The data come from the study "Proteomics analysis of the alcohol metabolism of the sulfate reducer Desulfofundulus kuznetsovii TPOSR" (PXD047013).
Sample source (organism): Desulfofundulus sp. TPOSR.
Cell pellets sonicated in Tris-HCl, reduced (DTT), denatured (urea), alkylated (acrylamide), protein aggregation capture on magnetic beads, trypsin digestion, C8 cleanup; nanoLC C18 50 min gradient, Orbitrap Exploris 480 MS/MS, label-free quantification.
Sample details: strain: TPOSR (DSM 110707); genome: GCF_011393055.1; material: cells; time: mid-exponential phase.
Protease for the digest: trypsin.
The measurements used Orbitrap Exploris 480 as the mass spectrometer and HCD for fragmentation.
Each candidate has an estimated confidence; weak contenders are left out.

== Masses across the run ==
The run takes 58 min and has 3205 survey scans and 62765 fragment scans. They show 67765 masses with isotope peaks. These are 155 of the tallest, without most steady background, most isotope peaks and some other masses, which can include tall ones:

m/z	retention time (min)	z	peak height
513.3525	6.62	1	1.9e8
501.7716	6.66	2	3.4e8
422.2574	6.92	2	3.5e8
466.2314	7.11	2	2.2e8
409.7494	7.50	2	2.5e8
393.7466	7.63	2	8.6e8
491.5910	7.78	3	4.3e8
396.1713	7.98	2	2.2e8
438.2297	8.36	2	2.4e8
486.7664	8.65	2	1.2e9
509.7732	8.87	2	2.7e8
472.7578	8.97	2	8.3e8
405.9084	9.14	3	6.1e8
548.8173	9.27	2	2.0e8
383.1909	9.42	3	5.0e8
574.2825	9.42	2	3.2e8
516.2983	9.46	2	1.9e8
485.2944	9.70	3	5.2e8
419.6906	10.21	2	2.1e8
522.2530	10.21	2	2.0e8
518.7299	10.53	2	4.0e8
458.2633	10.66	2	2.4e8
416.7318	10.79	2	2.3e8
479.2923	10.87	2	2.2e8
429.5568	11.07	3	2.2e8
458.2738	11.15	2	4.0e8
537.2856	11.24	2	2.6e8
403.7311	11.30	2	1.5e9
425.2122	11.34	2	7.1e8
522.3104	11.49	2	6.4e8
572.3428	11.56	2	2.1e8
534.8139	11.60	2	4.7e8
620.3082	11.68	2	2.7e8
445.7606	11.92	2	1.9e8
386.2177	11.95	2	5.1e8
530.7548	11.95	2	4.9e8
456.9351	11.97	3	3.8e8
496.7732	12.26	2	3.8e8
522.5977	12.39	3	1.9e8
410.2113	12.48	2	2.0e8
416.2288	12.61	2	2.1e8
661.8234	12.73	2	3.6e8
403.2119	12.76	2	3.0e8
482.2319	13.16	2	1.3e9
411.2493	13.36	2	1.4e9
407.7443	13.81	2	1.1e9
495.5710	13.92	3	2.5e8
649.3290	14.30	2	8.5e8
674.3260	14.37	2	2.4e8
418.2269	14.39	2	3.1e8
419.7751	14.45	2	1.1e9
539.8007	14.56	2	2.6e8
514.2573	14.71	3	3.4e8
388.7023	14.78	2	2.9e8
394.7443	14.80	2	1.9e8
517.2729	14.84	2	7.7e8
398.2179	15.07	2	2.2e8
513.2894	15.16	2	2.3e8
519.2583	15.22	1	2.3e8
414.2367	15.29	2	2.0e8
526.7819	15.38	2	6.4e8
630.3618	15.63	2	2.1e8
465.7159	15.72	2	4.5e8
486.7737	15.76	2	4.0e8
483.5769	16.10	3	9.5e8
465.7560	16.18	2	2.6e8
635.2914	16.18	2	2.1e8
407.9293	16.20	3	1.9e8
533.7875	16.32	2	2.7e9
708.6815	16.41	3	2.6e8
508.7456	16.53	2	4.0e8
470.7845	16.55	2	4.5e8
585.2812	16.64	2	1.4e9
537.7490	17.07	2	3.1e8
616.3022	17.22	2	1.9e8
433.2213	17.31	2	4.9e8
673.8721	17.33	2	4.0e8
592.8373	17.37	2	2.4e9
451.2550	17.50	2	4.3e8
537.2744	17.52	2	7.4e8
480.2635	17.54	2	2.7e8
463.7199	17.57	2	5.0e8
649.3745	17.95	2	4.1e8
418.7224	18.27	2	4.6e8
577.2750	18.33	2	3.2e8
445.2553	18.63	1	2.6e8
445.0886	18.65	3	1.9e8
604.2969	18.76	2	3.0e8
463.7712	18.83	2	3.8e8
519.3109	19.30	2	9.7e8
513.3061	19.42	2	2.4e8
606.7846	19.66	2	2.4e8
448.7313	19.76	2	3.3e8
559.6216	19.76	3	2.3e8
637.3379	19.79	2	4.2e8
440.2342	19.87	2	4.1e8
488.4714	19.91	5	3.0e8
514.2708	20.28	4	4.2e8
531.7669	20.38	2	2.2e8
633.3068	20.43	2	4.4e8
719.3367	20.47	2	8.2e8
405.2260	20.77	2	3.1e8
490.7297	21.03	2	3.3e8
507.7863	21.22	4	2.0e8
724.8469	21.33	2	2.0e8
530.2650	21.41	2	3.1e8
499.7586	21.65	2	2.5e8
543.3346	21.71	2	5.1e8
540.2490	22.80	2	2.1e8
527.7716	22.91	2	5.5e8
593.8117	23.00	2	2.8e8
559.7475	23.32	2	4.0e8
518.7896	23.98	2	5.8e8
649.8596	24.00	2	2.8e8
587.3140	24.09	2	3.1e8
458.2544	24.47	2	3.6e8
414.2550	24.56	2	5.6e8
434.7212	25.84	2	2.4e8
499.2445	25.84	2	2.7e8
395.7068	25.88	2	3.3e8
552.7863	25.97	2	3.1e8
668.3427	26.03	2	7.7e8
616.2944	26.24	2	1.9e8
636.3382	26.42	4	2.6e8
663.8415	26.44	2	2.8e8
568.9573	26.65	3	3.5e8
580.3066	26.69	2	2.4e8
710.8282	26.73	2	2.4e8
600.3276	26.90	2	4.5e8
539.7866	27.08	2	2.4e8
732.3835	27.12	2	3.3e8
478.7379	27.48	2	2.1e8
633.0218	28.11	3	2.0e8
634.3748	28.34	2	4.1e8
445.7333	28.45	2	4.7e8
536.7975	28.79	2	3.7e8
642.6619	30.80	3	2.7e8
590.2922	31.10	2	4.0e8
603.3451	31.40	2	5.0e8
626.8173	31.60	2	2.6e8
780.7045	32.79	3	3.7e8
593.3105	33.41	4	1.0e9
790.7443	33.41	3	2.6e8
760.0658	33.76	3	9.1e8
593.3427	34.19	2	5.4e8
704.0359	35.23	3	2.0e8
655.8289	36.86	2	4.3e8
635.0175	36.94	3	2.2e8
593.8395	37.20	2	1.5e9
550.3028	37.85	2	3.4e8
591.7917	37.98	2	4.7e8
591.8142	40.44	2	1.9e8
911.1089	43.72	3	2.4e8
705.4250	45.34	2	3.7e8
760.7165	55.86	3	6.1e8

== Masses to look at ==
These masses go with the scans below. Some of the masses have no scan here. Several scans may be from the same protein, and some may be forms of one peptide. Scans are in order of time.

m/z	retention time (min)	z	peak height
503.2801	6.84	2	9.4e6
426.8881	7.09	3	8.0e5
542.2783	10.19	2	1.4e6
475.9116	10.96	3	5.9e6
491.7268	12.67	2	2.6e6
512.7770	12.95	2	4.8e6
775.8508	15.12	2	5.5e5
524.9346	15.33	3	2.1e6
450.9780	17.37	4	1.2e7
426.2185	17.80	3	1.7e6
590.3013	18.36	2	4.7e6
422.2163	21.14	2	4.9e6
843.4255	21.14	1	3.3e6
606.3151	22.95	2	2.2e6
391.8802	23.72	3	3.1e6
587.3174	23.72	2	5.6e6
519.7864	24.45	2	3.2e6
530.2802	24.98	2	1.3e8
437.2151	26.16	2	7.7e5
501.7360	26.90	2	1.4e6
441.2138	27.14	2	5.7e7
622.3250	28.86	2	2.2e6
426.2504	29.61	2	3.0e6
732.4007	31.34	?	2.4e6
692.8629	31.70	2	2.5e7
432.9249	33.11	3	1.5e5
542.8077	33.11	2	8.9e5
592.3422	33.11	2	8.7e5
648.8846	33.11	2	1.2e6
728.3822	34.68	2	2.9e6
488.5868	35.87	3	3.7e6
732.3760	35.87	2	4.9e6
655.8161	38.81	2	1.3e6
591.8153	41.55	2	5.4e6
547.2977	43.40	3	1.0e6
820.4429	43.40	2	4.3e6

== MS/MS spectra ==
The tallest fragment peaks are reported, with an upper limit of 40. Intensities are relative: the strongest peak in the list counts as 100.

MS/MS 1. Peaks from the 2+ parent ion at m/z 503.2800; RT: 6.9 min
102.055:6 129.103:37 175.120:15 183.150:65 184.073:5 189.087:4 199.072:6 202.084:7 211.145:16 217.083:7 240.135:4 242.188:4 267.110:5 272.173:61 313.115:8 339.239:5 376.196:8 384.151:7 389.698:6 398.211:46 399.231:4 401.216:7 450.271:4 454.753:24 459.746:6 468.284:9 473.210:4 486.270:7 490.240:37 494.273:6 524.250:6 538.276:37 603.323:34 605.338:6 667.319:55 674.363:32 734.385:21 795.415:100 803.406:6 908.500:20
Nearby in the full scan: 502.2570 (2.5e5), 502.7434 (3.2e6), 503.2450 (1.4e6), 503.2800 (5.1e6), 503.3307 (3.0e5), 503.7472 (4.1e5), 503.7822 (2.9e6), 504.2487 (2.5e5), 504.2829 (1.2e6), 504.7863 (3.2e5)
Explained peaks: E immonium at 102.055, y1 at 175.120, a2 at 183.150, b2 at 211.145, internal IK at 242.188, internal EH at 267.110, y2 at 272.173, b3 at 339.239, y6-NH3++ at 389.698, y6++ at 398.211, y3 at 401.216, b4-H2O at 450.271, y7++ at 454.753, b4 at 468.284, precursor-H2O++ at 494.273, internal KEHE at 524.250, y4 at 538.276, b5 at 605.338, y5 at 667.319, b6 at 734.385, y6 at 795.415, y7 at 908.500
Best candidate: PIKEHEPR (prob. 0.99)

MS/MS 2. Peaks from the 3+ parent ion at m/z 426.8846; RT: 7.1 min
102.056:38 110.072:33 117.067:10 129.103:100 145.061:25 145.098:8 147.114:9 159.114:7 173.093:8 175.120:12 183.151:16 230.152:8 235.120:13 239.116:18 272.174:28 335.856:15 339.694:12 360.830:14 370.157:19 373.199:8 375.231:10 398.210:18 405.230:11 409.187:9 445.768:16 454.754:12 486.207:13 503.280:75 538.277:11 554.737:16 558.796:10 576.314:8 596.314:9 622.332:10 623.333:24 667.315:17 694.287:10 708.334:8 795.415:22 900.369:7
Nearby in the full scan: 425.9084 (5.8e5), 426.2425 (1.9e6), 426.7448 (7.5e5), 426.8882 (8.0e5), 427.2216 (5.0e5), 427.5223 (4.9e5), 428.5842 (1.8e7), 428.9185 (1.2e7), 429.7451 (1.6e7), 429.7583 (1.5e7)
Against scan 1, this peptide measures about 273.09 Da heavier. The peaks in common include scan 1's y1, y2, y4, y5, y6, y6++ and y7++.
Explained peaks: E immonium at 102.056, H immonium at 110.072, a2 at 117.067, b2 at 145.061, y1 at 175.120, y2 at 272.174, y8+++ at 335.856, y6++ at 398.210, y7++ at 454.754, y8++ at 503.280, y4 at 538.277, y9-H2O++ at 558.796, y10++ at 596.314, y5 at 667.315, y6 at 795.415
Best candidate: SGEPIKEHEPR (prob. 0.90)

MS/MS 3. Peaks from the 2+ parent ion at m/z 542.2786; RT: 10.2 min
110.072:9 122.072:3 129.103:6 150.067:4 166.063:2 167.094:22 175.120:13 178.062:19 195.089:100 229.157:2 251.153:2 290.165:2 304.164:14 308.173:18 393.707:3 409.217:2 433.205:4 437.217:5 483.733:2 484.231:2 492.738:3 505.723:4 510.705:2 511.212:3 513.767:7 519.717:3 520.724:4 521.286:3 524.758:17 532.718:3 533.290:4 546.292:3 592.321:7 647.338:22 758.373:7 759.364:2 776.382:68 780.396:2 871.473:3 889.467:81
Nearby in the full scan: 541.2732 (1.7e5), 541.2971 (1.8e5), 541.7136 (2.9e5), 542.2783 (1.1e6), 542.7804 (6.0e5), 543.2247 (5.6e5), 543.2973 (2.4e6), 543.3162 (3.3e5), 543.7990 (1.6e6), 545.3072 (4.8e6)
Explained peaks: H immonium at 110.072, a2 at 167.094, y1 at 175.120, b2 at 195.089, internal HI at 251.153, b3-H2O at 290.165, y2 at 304.164, b3 at 308.173, y3 at 433.205, b4 at 437.217, y8++ at 513.767, y4 at 546.292, y5 at 647.338, y6-H2O at 758.373, y6-NH3 at 759.364, y6 at 776.382, b7 at 780.396, y7 at 889.467
Best candidate: GHIETIEER (prob. 0.98)

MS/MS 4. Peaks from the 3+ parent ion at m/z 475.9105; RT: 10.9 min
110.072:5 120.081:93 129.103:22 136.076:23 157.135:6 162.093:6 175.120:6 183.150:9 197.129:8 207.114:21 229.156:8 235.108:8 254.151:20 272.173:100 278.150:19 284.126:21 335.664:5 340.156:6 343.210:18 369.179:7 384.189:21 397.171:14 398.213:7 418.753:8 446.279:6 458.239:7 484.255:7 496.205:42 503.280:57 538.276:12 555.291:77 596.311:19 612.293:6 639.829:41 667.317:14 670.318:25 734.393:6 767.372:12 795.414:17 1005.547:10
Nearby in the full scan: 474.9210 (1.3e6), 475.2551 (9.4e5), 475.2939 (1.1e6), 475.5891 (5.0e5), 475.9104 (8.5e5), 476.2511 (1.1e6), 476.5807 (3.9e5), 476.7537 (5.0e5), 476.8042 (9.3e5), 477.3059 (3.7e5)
Relative to scan 2, the neutral mass is about 147.08 Da heavier. Recurring here: that scan's y1, y2, y4, y5, y6, y6++, y8++ and y10++.
Explained peaks: H immonium at 110.072, F immonium at 120.081, y1 at 175.120, a2 at 207.114, b2 at 235.108, y2 at 272.173, internal GEP at 284.126, y3-NH3 at 384.189, y6++ at 398.213, y8++ at 503.280, y4 at 538.276, y10++ at 596.311, y11++ at 639.829, y5 at 667.317, y6 at 795.414, y8 at 1005.547
Best candidate: FSGEPIKEHEPR (prob. 0.99)

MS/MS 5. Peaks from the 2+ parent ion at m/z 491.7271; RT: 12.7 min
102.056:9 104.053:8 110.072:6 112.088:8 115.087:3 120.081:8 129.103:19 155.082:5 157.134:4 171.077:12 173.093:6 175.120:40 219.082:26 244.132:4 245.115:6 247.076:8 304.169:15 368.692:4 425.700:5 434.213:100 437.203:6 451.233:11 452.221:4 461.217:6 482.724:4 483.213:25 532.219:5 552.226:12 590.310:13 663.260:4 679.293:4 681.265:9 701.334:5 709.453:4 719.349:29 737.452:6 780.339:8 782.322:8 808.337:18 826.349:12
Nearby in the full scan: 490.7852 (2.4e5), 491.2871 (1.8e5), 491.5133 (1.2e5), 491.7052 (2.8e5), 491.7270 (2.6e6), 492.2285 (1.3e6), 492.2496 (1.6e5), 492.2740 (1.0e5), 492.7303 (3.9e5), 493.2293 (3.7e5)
Explained peaks: E immonium at 102.056, M immonium at 104.053, R-NH3 immonium at 112.088, F immonium at 120.081, y1 at 175.120, a2 at 219.082, b2 at 247.076, y4++ at 304.169, y5++ at 368.692, y6-NH3++ at 425.700, y6++ at 434.213, y3 at 451.233, precursor-H2O++ at 482.724, precursor-NH3++ at 483.213, b4 at 532.219, y4-NH3 at 590.310, b5 at 679.293, y5-NH3 at 719.349, a6 at 780.339, b6 at 808.337
Best candidate: DMERFER (prob. 0.99)

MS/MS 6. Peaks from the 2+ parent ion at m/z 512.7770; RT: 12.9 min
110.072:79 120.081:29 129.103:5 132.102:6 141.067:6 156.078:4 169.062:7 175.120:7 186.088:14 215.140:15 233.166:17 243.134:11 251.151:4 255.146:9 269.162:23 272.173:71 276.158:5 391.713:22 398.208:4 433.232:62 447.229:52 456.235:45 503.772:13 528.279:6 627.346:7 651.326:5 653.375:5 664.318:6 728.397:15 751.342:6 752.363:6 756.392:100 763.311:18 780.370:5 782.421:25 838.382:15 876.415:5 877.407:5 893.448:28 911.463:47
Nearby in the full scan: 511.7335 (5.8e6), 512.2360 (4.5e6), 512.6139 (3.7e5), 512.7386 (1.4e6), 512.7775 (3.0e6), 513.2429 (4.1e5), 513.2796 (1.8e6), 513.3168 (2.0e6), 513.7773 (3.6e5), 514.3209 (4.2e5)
Explained peaks: H immonium at 110.072, y1 at 132.102, a2 at 215.140, b2 at 243.134, y2-H2O at 251.151, y2 at 269.162, y6++ at 391.713, y3 at 398.208, b7++ at 447.229, y7++ at 456.235, precursor-H2O++ at 503.772, b4 at 528.279, b5 at 627.346, y5 at 653.375, a6 at 728.397, b6 at 756.392, y6 at 782.421, b7 at 893.448, y7 at 911.463
Best candidate: IEERVEHL (prob. 0.99)

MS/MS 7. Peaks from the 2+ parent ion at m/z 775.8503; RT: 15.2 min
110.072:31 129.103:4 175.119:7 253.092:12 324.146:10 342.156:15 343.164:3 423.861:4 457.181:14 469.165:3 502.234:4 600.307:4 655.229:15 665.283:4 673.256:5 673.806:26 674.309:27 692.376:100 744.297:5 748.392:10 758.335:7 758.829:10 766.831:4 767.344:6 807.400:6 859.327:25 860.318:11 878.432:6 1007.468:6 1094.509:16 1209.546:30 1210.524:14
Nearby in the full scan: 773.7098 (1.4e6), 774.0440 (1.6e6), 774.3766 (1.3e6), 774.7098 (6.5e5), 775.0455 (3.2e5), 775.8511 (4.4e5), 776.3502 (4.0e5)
Explained peaks: H immonium at 110.072, y1 at 175.119, internal HD at 253.092, b3-H2O at 324.146, b3 at 342.156, b4 at 457.181, internal HDSE at 469.165, y12-NH3++ at 665.283, b6 at 673.256, y12++ at 673.806, y12++ 13C at 674.309, y6 at 692.376, b7 at 744.297, precursor-H2O++ at 766.831, precursor-NH3++ at 767.344, y7 at 807.400, b8 at 859.327, y8 at 878.432, y9 at 1007.468, y10 at 1094.509, y11 at 1209.546
Best candidate: GFHDSEADPGTVYR (prob. 0.99)

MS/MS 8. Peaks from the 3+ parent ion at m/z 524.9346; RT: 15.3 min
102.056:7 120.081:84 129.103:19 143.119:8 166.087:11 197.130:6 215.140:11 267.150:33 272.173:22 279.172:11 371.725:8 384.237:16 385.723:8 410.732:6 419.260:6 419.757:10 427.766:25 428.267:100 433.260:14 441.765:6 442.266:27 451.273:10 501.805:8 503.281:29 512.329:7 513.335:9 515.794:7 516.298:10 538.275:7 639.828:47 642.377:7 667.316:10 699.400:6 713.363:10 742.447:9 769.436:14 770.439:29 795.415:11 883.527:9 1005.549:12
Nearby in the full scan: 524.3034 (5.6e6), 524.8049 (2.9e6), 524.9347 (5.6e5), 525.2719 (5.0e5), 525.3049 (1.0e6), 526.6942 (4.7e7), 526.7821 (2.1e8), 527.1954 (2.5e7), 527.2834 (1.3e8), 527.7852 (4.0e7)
Compared with scan 4, this peptide measures about 147.07 Da heavier. Shared peaks include scan 4's y2, y4, y5, y6, y8, y8++ and y11++.
Explained peaks: E immonium at 102.056, F immonium at 120.081, a2 at 267.150, y2 at 272.173, y8++ at 503.281, y4 at 538.275, y11++ at 639.828, y5 at 667.316, y12++ at 713.363, y6 at 795.415, y8 at 1005.549
Best candidate: FFSGEPIKEHEPR (prob. 0.99)

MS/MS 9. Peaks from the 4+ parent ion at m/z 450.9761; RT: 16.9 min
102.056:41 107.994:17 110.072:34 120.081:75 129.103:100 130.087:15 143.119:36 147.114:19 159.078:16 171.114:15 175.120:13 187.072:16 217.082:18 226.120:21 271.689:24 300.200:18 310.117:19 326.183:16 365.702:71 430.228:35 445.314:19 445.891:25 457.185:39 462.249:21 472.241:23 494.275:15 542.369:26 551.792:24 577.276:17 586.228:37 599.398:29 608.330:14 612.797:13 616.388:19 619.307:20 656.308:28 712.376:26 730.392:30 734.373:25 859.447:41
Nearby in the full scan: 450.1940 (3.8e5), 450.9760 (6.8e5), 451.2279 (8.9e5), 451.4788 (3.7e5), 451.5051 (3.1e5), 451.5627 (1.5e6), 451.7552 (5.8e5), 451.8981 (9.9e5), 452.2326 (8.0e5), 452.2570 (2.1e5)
Explained peaks: E immonium at 102.056, H immonium at 110.072, F immonium at 120.081, y1 at 175.120, b3 at 310.117, y7++ at 430.228, b4 at 457.185, y3 at 462.249, y8++ at 494.275, y9++ at 551.792, y4 at 577.276, b5 at 586.228, y10++ at 608.330, y7 at 859.447
Best candidate: HGDFEIDKPGKDTWR (prob. 0.99)

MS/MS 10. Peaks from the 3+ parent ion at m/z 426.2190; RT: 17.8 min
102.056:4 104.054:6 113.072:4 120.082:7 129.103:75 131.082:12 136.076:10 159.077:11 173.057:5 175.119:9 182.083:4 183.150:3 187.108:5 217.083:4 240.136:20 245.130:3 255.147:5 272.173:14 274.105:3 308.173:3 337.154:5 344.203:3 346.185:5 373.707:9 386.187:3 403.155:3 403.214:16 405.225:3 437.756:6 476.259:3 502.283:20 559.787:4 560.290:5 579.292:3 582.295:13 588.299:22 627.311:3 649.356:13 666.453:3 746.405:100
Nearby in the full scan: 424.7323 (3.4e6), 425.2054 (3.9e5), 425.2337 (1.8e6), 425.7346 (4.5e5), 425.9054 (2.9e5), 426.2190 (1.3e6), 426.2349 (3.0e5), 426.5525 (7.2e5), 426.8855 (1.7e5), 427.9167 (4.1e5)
Explained peaks: E immonium at 102.056, M immonium at 104.054, F immonium at 120.082, a2 at 131.082, b2 at 159.077, internal GD at 173.057, y1 at 175.119, internal PF at 245.130, y2-NH3 at 255.147, y2 at 272.173, b3 at 274.105, y6++ at 373.707, y3-NH3 at 386.187, y3 at 403.214, y7++ at 437.756, y4 at 502.283, y9++ at 559.787, y9++ 13C at 560.290, y10-H2O++ at 579.292, y10++ at 588.299, y5 at 649.356, y6 at 746.405
Best candidate: TGDEKPFVMPR (prob. 0.99)

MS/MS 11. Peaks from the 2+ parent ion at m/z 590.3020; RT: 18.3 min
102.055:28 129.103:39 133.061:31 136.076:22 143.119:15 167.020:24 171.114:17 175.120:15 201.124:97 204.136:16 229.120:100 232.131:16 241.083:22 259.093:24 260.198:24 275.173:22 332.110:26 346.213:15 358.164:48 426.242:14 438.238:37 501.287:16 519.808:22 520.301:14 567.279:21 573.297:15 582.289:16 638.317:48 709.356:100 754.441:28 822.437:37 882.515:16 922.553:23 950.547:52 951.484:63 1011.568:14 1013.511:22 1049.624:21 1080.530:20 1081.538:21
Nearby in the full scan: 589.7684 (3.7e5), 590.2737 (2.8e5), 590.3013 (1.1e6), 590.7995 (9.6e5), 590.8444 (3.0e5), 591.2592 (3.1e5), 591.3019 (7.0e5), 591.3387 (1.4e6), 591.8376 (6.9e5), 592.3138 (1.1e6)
Explained peaks: E immonium at 102.055, y1-H2O at 129.103, Y immonium at 136.076, a2 at 201.124, y2 at 204.136, b2 at 229.120, internal EE-H2O at 241.083, internal EE at 259.093, y3 at 275.173, b3 at 358.164, y4 at 438.238, y5 at 567.279, y6 at 638.317, y7 at 709.356, y8 at 822.437, y9 at 951.484, y10 at 1080.530, y10 13C at 1081.538
Best candidate: VEEIAAEYAGK (prob. 0.99)

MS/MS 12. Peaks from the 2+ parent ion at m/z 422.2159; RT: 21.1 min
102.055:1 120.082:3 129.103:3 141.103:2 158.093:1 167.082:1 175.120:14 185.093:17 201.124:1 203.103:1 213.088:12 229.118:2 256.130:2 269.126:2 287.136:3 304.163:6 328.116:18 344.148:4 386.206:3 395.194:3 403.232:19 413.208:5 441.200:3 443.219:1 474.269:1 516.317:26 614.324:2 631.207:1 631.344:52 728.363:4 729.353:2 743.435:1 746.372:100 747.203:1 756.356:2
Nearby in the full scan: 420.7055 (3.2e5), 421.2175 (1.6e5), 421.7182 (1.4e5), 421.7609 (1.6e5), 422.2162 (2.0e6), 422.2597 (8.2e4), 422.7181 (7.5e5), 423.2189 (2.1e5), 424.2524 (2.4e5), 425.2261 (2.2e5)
Explained peaks: E immonium at 102.055, y1-NH3 at 158.093, y1 at 175.120, a2 at 185.093, internal DI-CO at 201.124, b2 at 213.088, internal DI at 229.118, y2-NH3 at 287.136, y2 at 304.163, b3 at 328.116, internal DDI at 344.148, y3-NH3 at 386.206, y3 at 403.232, precursor-H2O++ at 413.208, b4 at 441.200, internal DDIV at 443.219, y4 at 516.317, y5 at 631.344, y6-H2O at 728.363, y6 at 746.372
Best candidate: PDDIVER (prob. 0.99)

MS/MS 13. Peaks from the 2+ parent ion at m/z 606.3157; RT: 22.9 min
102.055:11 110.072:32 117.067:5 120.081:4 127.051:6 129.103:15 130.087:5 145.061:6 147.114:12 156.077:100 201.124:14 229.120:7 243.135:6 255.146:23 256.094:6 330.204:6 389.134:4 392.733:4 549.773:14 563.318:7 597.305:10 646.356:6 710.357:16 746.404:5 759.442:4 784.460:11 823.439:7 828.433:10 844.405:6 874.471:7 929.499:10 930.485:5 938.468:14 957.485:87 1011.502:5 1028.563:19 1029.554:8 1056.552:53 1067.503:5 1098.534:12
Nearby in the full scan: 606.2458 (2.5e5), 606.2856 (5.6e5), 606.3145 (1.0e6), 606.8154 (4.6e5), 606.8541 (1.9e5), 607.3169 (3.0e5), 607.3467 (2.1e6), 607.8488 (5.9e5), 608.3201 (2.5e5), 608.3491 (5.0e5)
Explained peaks: E immonium at 102.055, H immonium at 110.072, internal SG-CO at 117.067, internal SG-H2O at 127.051, internal SG at 145.061, y1 at 156.077, b2 at 201.124, internal EV at 229.120, internal LE at 243.135, y2 at 255.146, y9++ at 549.773, precursor-H2O++ at 597.305, b7 at 828.433, b8 at 957.485, y8 at 1011.502, a9 at 1028.563, b9 at 1056.552, y9 at 1098.534
Best candidate: ISGDRWLEVH (prob. 0.99)

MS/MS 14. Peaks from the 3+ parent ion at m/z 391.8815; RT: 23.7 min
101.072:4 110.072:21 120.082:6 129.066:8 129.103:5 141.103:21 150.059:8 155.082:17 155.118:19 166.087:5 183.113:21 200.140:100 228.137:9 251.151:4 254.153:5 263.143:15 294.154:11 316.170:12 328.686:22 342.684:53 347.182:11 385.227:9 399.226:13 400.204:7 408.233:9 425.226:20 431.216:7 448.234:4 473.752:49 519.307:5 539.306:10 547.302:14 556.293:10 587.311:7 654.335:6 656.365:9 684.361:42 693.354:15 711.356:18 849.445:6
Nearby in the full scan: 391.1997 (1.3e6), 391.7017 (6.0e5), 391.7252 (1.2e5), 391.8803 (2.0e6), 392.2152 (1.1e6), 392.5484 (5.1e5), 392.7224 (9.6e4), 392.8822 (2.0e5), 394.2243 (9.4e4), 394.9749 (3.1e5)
Explained peaks: H immonium at 110.072, y1 at 150.059, internal PG at 155.082, a2 at 200.140, b2 at 228.137, internal HI at 251.151, internal PGV at 254.153, y2 at 263.143, y9+++ at 316.170, y6++ at 347.182, y3 at 400.204, y8++ at 425.226, internal HGVH at 431.216, internal PGVHG at 448.234, y9++ at 473.752, internal PGVHGV at 547.302, y5 at 556.293, y6 at 693.354, y8 at 849.445
Best candidate: NIPGVHGVHIM (prob. 0.99)

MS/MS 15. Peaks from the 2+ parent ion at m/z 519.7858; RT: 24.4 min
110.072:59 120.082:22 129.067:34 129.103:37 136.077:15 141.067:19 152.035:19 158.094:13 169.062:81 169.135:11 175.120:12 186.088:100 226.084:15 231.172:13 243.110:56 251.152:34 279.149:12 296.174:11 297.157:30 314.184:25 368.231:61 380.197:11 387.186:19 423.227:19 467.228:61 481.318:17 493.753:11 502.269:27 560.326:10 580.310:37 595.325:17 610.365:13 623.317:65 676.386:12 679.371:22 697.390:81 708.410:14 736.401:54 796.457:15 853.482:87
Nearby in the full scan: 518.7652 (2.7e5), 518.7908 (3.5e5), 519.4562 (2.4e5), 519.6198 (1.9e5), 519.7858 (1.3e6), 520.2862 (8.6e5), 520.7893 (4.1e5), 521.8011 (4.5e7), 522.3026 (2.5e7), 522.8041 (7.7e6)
Explained peaks: H immonium at 110.072, a2 at 158.094, b2-NH3 at 169.062, b2 at 186.088, b3-NH3 at 226.084, y2 at 231.172, b3 at 243.110, internal IH at 251.152, y3 at 368.231, internal EIH at 380.197, internal SEIH at 467.228, y4 at 481.318, y5 at 610.365, y6 at 697.390, y7 at 796.457, y8 at 853.482
Best candidate: GQGVSEIHIV (prob. 0.99)

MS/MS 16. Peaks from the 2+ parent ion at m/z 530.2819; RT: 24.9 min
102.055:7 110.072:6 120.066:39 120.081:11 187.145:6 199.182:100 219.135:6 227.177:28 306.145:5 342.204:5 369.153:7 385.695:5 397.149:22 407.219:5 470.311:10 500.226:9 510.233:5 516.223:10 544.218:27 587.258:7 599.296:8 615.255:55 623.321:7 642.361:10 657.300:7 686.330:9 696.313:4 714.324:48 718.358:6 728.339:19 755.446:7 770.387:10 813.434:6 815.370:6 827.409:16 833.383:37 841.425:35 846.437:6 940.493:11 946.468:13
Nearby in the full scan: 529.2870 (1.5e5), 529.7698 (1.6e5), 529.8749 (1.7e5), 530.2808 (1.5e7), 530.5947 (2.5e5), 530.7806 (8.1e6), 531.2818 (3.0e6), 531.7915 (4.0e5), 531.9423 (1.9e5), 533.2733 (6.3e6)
Explained peaks: y1-H2O at 102.055, H immonium at 110.072, y1 at 120.066, F immonium at 120.081, a2 at 199.182, y2 at 219.135, b2 at 227.177, b3 at 342.204, b7++ at 385.695, internal DSGH at 397.149, b6 at 623.321, y7 at 718.358, b7 at 770.387, a8 at 813.434, y8-H2O at 815.370, y8 at 833.383, b8 at 841.425, b9 at 940.493, y9 at 946.468
Best candidate: LLDSGHFAVT (prob. 0.99)

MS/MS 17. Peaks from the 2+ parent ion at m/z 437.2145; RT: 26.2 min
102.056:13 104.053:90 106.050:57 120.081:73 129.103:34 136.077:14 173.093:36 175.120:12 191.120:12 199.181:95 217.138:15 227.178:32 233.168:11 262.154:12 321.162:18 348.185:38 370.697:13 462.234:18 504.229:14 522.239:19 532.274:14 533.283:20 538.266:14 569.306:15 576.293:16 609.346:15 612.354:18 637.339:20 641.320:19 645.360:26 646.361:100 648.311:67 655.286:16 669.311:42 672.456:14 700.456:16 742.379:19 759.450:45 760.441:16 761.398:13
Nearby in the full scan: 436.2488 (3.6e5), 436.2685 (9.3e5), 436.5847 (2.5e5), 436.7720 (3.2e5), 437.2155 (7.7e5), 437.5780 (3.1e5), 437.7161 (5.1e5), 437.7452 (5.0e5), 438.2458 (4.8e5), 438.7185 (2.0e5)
Explained peaks: M immonium at 104.053, y1 at 106.050, F immonium at 120.081, b4-H2O at 504.229, b4 at 522.239, internal DKFF at 538.266, y5-H2O at 609.346, b5 at 669.311, y6 at 742.379
Best candidate: MDKFFVS (prob. 0.95)

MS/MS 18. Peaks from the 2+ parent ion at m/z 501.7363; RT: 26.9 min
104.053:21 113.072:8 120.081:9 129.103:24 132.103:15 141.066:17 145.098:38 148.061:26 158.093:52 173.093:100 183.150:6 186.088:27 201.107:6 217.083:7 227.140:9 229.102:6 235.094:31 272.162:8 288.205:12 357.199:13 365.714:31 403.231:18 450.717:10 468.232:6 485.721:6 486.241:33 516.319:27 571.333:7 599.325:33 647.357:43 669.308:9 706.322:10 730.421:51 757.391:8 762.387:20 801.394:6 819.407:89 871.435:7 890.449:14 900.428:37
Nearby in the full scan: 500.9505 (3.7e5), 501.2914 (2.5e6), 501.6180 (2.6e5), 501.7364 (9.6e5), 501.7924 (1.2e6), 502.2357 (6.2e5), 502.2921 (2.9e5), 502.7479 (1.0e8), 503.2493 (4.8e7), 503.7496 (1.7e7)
Against scan 17, this peptide measures about 129.04 Da heavier. Recurring here: that scan's b5. Moved by the same mass: that scan's y1 to 235.094 (y2 here), y6 to 871.435 (y7 here).
Explained peaks: M immonium at 104.053, F immonium at 120.081, y1 at 148.061, y2-H2O at 217.083, y2 at 235.094, b5 at 669.308, y7 at 871.435
Best candidate: MDKFFVSE (prob. 0.75)

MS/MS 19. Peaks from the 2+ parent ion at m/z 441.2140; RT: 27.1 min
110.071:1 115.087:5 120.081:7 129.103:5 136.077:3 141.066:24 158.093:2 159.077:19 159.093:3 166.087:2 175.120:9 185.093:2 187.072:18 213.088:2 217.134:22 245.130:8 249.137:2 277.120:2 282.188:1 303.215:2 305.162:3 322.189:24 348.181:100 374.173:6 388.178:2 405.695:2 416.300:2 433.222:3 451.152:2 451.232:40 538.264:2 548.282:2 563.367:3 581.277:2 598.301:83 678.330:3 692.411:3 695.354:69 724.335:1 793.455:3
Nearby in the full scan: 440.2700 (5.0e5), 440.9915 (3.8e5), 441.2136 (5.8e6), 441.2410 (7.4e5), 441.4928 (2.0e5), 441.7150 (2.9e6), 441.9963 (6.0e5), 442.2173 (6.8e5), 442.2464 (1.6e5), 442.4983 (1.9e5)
Explained peaks: F immonium at 120.081, y1-NH3 at 158.093, a2 at 159.077, y1 at 175.120, internal DP-CO at 185.093, b2 at 187.072, internal DP at 213.088, internal PF-CO at 217.134, internal PF at 245.130, internal FE at 277.120, y2-NH3 at 305.162, y2 at 322.189, y5++ at 348.181, internal PFE at 374.173, y6++ at 405.695, y3-H2O at 433.222, y3 at 451.232, y4-NH3 at 581.277, y4 at 598.301, y5-NH3 at 678.330, y5 at 695.354
Best candidate: ADPFEFR (prob. 0.99)

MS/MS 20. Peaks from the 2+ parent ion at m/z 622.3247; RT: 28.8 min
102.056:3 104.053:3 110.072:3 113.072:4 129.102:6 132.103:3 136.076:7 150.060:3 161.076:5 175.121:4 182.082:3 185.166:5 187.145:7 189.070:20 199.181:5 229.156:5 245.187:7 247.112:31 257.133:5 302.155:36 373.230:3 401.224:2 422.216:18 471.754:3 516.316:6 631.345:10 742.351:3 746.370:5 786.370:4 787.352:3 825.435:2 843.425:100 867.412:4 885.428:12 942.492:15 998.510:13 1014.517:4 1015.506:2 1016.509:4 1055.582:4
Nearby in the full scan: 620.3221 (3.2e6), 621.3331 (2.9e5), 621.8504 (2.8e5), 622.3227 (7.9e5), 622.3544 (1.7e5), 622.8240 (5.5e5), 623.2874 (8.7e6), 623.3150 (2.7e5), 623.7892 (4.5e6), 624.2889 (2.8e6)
Compared with scan 12, the neutral mass is about 400.22 Da heavier. The peaks in common include that scan's y1, y4, y5 and y6.
Explained peaks: E immonium at 102.056, M immonium at 104.053, a2 at 161.076, y1 at 175.121, b2 at 189.070, b3 at 302.155, a4 at 373.230, b4 at 401.224, y7++ at 422.216, y8++ at 471.754, y4 at 516.316, y5 at 631.345, y6 at 746.370, y7 at 843.425, y8 at 942.492, y9 at 1055.582
Best candidate: GMIVPDDIVER (prob. 0.99)

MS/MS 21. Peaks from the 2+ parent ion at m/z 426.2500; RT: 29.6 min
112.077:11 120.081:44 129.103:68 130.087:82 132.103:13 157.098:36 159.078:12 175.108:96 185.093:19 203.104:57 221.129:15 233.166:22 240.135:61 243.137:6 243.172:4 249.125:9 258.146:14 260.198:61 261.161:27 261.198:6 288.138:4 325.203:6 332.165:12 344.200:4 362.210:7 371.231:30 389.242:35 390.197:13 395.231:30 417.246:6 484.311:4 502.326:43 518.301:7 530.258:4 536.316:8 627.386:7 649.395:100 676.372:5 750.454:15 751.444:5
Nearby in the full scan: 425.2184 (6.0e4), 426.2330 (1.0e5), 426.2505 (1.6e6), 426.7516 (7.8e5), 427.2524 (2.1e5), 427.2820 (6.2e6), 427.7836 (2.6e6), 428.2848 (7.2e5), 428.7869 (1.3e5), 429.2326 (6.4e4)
Explained peaks: F immonium at 120.081, y1 at 132.103, a2 at 175.108, b2-H2O at 185.093, b2 at 203.104, internal TF-CO at 221.129, internal FL-CO at 233.166, internal EK-H2O at 240.135, internal LE at 243.137, y2-NH3 at 243.172, internal TF at 249.125, internal EK at 258.146, y2 at 260.198, internal FL at 261.161, y5++ at 325.203, b3-H2O at 332.165, internal TFL-H2O at 344.200, internal TFL at 362.210, y3-H2O at 371.231, y3 at 389.242, precursor-H2O++ at 417.246, y4-H2O at 484.311, y4 at 502.326, internal FLEK at 518.301, y5 at 649.395
Best candidate: TTFLEKL (prob. 0.99)

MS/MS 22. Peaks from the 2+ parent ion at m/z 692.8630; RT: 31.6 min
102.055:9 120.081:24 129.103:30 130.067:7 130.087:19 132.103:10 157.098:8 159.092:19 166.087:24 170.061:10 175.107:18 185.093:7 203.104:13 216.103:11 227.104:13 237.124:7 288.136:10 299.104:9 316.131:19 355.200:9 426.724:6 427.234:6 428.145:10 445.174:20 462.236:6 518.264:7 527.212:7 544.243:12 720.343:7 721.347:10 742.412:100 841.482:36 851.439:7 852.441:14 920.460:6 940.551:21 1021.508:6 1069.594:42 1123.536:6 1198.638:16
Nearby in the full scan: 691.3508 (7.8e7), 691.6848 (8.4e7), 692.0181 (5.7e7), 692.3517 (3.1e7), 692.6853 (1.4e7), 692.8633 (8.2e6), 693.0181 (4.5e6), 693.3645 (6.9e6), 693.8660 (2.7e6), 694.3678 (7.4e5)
Explained peaks: E immonium at 102.055, W immonium at 159.092, internal PE at 227.104, a2 at 288.136, b2 at 316.131, b3 at 445.174, b4 at 544.243, y6 at 742.412, y7 at 841.482, y8 at 940.551, y9 at 1069.594, y10 at 1198.638
Best candidate: WEEVVPEIVER (prob. 0.99)

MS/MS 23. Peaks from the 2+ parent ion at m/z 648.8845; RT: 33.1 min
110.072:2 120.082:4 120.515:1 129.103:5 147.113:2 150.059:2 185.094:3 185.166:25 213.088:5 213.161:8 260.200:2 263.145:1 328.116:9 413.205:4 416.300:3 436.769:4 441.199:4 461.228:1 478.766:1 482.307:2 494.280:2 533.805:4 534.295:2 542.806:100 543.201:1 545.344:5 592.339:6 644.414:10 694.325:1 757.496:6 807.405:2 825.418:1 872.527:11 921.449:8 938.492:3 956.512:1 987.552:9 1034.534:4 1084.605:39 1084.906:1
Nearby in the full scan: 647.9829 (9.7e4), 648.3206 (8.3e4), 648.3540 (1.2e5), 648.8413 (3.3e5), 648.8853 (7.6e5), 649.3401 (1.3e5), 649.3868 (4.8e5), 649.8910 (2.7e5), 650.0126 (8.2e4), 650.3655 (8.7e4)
Explained peaks: y1-H2O at 129.103, y1 at 147.113, internal PD-CO at 185.094, a2 at 185.166, internal PD at 213.088, b2 at 213.161, y2 at 260.200, internal PDD at 328.116, y3 at 416.300, y7++ at 436.769, internal PDDI at 441.199, y8++ at 494.280, y9-H2O++ at 533.805, y9-NH3++ at 534.295, y9++ at 542.806, y4 at 545.344, y10++ at 592.339, y5 at 644.414, y6 at 757.496, y7 at 872.527, y8 at 987.552, y9 at 1084.605
Best candidate: IVPDDIVERLK (prob. 0.99)

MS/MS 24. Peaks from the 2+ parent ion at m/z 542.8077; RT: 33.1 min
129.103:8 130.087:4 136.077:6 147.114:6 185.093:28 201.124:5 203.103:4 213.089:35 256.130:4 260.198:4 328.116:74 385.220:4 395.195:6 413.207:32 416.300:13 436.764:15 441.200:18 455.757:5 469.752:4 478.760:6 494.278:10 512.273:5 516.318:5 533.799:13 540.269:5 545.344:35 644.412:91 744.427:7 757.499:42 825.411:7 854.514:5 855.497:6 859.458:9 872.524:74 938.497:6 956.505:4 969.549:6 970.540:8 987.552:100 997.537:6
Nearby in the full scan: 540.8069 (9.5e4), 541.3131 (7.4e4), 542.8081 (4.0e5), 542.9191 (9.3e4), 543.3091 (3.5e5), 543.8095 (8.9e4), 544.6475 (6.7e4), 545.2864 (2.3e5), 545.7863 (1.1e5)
Compared with scan 23, the neutral mass is about 212.15 Da lighter. The two peak together, so the shorter may have broken off the longer in the ion source. Shared peaks include scan 23's y3, y4, y5, y6, y7, y7++, y8 and y8++.
Explained peaks: y1-H2O at 129.103, y1-NH3 at 130.087, y1 at 147.114, a2 at 185.093, b2 at 213.089, y2 at 260.198, b3 at 328.116, internal VER at 385.220, b7++ at 413.207, y3 at 416.300, y7++ at 436.764, b4 at 441.200, b8++ at 469.752, y8++ at 494.278, a5 at 512.273, precursor-H2O++ at 533.799, b5 at 540.269, y4 at 545.344, y5 at 644.412, y6 at 757.499, b7 at 825.411, y7-H2O at 854.514, y7-NH3 at 855.497, y7 at 872.524, b8 at 938.497, y8-H2O at 969.549, y8 at 987.552
Best candidate: PDDIVERLK (prob. 0.99)

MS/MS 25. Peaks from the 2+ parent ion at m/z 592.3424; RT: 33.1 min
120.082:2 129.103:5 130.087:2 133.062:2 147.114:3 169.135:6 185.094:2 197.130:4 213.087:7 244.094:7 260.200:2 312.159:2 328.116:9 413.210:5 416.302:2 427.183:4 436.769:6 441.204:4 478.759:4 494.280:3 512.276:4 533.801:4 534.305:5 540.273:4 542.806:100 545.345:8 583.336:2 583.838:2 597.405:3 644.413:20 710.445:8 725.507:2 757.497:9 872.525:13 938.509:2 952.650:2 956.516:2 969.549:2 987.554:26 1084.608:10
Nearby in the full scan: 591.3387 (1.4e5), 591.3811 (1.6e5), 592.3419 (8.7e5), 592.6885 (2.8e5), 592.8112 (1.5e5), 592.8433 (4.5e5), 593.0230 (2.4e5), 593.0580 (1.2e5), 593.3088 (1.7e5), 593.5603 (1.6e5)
Against scan 24, this peptide measures about 99.07 Da heavier. The two peak together, so the shorter may have broken off the longer in the ion source. Recurring here: that scan's y3, y4, y5, y6, y7, y7++, y8 and y8++. Shifted by that mass: scan 24's b2 to 312.159 (b3 here), b3 to 427.183 (b4 here), b4 to 540.273 (b5 here).
Explained peaks: y1-H2O at 129.103, y1-NH3 at 130.087, y1 at 147.114, a2 at 169.135, internal PD-CO at 185.094, b2 at 197.130, internal PD at 213.087, y2 at 260.200, b3 at 312.159, internal PDD at 328.116, y3 at 416.302, b4 at 427.183, y7++ at 436.769, internal PDDI at 441.204, y8++ at 494.280, a5 at 512.276, y9-H2O++ at 533.801, y9-H2O++ 13C at 534.305, b5 at 540.273, y9++ at 542.806, y4 at 545.345, precursor-H2O++ at 583.336, precursor-H2O++ 13C at 583.838, y5 at 644.413, y6 at 757.497, y7 at 872.525, y8-H2O at 969.549, y8 at 987.554, y9 at 1084.608
Best candidate: VPDDIVERLK (prob. 0.99)

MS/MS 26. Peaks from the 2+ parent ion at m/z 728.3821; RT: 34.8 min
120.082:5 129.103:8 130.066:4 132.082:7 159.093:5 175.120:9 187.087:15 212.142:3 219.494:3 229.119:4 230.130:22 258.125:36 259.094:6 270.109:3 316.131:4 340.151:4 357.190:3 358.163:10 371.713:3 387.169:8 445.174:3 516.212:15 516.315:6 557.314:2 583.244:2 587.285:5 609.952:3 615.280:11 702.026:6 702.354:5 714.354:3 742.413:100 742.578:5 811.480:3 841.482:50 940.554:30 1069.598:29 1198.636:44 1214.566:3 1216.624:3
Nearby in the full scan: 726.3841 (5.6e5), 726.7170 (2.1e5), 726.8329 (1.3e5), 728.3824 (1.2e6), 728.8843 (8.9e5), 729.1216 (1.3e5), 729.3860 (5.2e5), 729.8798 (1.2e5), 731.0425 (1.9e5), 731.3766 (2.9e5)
Relative to scan 22, this peptide measures about 71.04 Da heavier. Shared peaks include that scan's y6, y7, y8, y9 and y10. Shifted by that mass: that scan's b2 to 387.169 (b3 here), b3 to 516.212 (b4 here), b4 to 615.280 (b5 here).
Explained peaks: W immonium at 159.093, y1 at 175.120, internal EV at 229.119, a2 at 230.130, b2 at 258.125, internal EE at 259.094, internal WE at 316.131, internal EEV-H2O at 340.151, internal EEV at 358.163, y6++ at 371.713, b3 at 387.169, internal WEE at 445.174, b4 at 516.212, y4 at 516.315, a5 at 587.285, b5 at 615.280, b6 at 714.354, y6 at 742.413, y7 at 841.482, y8 at 940.554, y9 at 1069.598, y10 at 1198.636
Best candidate: AWEEVVPEIVER (prob. 0.99)

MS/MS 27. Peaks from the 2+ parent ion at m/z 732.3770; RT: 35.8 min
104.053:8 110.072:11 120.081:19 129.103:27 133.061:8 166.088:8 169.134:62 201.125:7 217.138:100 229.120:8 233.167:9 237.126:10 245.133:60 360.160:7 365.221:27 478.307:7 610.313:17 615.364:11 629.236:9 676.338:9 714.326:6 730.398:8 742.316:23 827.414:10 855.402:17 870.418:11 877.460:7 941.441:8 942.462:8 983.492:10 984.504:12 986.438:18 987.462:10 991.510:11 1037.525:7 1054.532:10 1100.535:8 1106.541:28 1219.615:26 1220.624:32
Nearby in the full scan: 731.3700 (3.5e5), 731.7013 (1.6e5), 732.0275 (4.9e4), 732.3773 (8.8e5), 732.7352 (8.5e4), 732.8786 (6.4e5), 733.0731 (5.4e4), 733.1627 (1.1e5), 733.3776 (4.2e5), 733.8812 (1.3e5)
Explained peaks: M immonium at 104.053, H immonium at 110.072, F immonium at 120.081, y1 at 166.088, internal LD-CO at 201.125, a2 at 217.138, internal LD at 229.120, y2 at 237.126, b2 at 245.133, internal MLD at 360.160, y3 at 365.221, y4 at 478.307, y10++ at 610.313, y5 at 615.364, y6 at 730.398, y7 at 877.460, b8 at 986.438, y8 at 991.510, y9 at 1106.541, y10 at 1219.615, y10 13C at 1220.624
Best candidate: LMLDNFDHIKAF (prob. 0.99)

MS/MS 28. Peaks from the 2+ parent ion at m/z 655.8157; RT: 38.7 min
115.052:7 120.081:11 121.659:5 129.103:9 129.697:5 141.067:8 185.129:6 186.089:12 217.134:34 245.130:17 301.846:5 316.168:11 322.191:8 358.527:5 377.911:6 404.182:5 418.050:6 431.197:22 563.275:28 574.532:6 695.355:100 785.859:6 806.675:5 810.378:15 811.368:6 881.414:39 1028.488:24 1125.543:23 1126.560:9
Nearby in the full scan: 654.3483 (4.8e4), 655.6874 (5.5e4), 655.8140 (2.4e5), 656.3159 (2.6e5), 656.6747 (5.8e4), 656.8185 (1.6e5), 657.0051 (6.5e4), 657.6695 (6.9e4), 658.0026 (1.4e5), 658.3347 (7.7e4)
Explained peaks: F immonium at 120.081, b2 at 186.089, internal PF-CO at 217.134, internal PF at 245.130, internal PFA at 316.168, y2 at 322.191, internal PFAD at 431.197, y9++ at 563.275, y5 at 695.355, y6 at 810.378, y7 at 881.414, y8 at 1028.488, y9 at 1125.543
Best candidate: ANPFADPFEFR (prob. 0.99)

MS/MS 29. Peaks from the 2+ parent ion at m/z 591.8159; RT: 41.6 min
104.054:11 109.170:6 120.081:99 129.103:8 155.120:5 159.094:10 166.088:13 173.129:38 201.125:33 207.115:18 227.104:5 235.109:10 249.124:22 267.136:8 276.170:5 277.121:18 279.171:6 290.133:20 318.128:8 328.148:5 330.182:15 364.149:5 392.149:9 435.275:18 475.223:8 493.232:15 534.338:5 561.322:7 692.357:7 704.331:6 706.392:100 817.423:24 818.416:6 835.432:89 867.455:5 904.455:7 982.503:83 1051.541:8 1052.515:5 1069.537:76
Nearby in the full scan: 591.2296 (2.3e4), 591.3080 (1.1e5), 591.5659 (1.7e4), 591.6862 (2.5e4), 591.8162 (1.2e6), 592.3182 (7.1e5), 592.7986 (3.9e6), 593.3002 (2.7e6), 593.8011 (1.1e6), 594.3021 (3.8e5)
Explained peaks: F immonium at 120.081, y1 at 166.088, a2 at 173.129, b2 at 201.125, internal SF-CO at 207.115, internal SF at 235.109, internal FE-CO at 249.124, internal FE at 277.121, y2 at 279.171, b3-H2O at 330.182, internal FED at 392.149, y3 at 435.275, y4 at 534.338, y6 at 706.392, y7-H2O at 817.423, y7-NH3 at 818.416, y7 at 835.432, b8 at 904.455, y8 at 982.503, y9-NH3 at 1052.515, y9 at 1069.537
Best candidate: LSFEDGVRLF (prob. 0.99)

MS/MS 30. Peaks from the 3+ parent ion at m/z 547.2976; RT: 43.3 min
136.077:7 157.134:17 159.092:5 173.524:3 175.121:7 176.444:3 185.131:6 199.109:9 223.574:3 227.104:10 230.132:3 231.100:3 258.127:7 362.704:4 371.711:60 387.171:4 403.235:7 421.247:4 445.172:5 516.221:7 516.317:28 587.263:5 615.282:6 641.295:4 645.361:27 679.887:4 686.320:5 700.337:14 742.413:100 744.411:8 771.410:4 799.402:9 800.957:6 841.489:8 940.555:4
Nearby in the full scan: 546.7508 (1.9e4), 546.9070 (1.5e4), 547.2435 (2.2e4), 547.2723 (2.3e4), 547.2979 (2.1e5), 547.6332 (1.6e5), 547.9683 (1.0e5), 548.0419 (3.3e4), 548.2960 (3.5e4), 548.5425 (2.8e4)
Compared with scan 26, the neutral mass is about 184.12 Da heavier. Shared peaks include that scan's y1, y4, y6, y6++, y7 and y8. Moved by the same mass: that scan's b4 to 700.337 (b6 here), b5 to 799.402 (b7 here).
Explained peaks: a2 at 157.134, W immonium at 159.092, y1 at 175.121, b2 at 185.131, internal PE-CO at 199.109, internal PE at 227.104, internal AW-CO at 230.132, internal AW at 258.127, y6-H2O++ at 362.704, y6++ at 371.711, internal AWE at 387.171, y3 at 403.235, y7++ at 421.247, y4 at 516.317, y5 at 645.361, b6 at 700.337, y6 at 742.413, a7 at 771.410, b7 at 799.402, y7 at 841.489, y8 at 940.555
Best candidate: AIAWEEVVPEIVER (prob. 0.99)

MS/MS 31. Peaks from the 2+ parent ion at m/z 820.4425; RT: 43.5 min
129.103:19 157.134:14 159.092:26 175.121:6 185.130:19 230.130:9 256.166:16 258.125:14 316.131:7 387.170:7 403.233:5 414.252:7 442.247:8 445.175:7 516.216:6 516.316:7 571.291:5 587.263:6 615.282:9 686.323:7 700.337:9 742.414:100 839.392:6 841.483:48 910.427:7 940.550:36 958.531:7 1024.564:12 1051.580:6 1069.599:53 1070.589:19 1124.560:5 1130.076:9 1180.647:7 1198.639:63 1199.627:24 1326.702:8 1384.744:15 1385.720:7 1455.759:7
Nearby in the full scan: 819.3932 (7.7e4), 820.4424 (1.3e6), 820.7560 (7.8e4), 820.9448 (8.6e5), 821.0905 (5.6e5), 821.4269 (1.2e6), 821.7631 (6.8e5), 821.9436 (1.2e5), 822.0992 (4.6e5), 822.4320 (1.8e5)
Same neutral mass as scan 30, in a different charge state and at about the same time. Recurring here: scan 30's b2, b6, y1, y3, y4, y6, y7 and y8.
Explained peaks: a2 at 157.134, W immonium at 159.092, y1 at 175.121, b2 at 185.130, internal AW-CO at 230.130, b3 at 256.166, internal AW at 258.125, internal WE at 316.131, internal AWE at 387.170, y3 at 403.233, a4 at 414.252, b4 at 442.247, internal WEE at 445.175, internal AWEE at 516.216, y4 at 516.316, b5 at 571.291, b6 at 700.337, y6 at 742.414, y7 at 841.483, y8 at 940.550, y9-H2O at 1051.580, y9 at 1069.599, b10 at 1124.560, y10 at 1198.639, y12 at 1455.759
Best candidate: AIAWEEVVPEIVER (prob. 0.99)

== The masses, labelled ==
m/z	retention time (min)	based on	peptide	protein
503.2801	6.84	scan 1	PIKEHEPR	Methylenetetrahydrofolate reductase (A0A1M6DLP4)
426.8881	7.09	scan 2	SGEPIKEHEPR	Methylenetetrahydrofolate reductase (A0A1M6DLP4)
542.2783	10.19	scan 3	GHIETIEER	mqnE
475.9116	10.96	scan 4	FSGEPIKEHEPR	Methylenetetrahydrofolate reductase (A0A1M6DLP4)
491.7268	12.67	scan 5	DMERFER	Methylenetetrahydrofolate reductase (A0A1M6DLP4)
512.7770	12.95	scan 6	IEERVEHL	mqnE
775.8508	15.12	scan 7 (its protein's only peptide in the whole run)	GFHDSEADPGTVYR	Transcriptional regulator, PadR family (A0A1M6IQ05) (rests on one peptide)
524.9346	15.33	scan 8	FFSGEPIKEHEPR	Methylenetetrahydrofolate reductase (A0A1M6DLP4)
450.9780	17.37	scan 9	HGDFEIDKPGKDTWR	Molybdopterin guanine dinucleotide biosynthesis accessory protein MobB (A0A1M6AC92)
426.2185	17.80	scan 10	TGDEKPFVMPR	ligA
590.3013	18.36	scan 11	VEEIAAEYAGK	Thioredoxin (A0A1M6IDZ2)
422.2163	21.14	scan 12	PDDIVER	Methylenetetrahydrofolate reductase (A0A1M6DLP4)
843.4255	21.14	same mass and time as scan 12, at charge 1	PDDIVER	Methylenetetrahydrofolate reductase (A0A1M6DLP4)
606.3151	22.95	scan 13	ISGDRWLEVH	mqnE
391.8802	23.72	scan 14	NIPGVHGVHIM	Methylenetetrahydrofolate reductase (A0A1M6DLP4)
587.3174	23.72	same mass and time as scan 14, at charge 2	NIPGVHGVHIM	Methylenetetrahydrofolate reductase (A0A1M6DLP4)
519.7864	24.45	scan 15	GQGVSEIHIV	mqnE
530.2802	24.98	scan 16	LLDSGHFAVT	Methylenetetrahydrofolate reductase (A0A1M6DLP4)
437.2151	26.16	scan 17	MDKFFVS	mqnE
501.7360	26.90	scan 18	MDKFFVSE (uncertain)	mqnE, if the peptide is right
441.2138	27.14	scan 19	ADPFEFR	Methylenetetrahydrofolate reductase (A0A1M6DLP4)
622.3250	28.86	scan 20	GMIVPDDIVER	Methylenetetrahydrofolate reductase (A0A1M6DLP4)
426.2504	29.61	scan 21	TTFLEKL	Molybdopterin guanine dinucleotide biosynthesis accessory protein MobB (A0A1M6AC92)
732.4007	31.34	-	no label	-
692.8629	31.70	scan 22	WEEVVPEIVER	Methylenetetrahydrofolate reductase (A0A1M6DLP4)
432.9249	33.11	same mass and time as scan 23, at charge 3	IVPDDIVERLK	Methylenetetrahydrofolate reductase (A0A1M6DLP4)
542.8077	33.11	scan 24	PDDIVERLK	Methylenetetrahydrofolate reductase (A0A1M6DLP4)
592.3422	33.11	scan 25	VPDDIVERLK	Methylenetetrahydrofolate reductase (A0A1M6DLP4)
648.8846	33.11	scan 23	IVPDDIVERLK	Methylenetetrahydrofolate reductase (A0A1M6DLP4)
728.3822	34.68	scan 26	AWEEVVPEIVER	Methylenetetrahydrofolate reductase (A0A1M6DLP4)
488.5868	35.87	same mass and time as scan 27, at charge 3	LMLDNFDHIKAF	mqnE
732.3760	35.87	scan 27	LMLDNFDHIKAF	mqnE
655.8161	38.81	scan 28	ANPFADPFEFR	Methylenetetrahydrofolate reductase (A0A1M6DLP4)
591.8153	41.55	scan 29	LSFEDGVRLF	mqnE
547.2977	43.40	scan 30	AIAWEEVVPEIVER	Methylenetetrahydrofolate reductase (A0A1M6DLP4)
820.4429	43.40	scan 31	AIAWEEVVPEIVER	Methylenetetrahydrofolate reductase (A0A1M6DLP4)

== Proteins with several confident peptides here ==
- Scans 1, 2, 4, 5, 8, 12, 14, 16, 19, 20, 22, 23, 24, 25, 26, 28, 30 and 31: 17 peptides of Methylenetetrahydrofolate reductase (SAMN02745219_00964, A0A1M6DLP4, Desulfofundulus thermosubterraneus). These scans cover residues 10-19, 144-156, 163-173, 195-201, 239-251 and 273-297 of its 307 residues.
- Scans 3, 6, 13, 15, 17, 27 and 29: 7 peptides of Aminodeoxyfutalosine synthase (mqnE, A0A1M6J679, Desulfofundulus thermosubterraneus). These scans cover residues 1-7, 23-32, 105-114, 197-206, 223-235 and 285-296 of its 368 residues. Scan 18 may belong here too.
- Scans 9 and 21: 2 peptides of Molybdopterin guanine dinucleotide biosynthesis accessory protein MobB (SAMN02745219_00096, A0A1M6AC92, Desulfofundulus thermosubterraneus). These scans cover residues 21-27 and 45-59 of its 167 residues.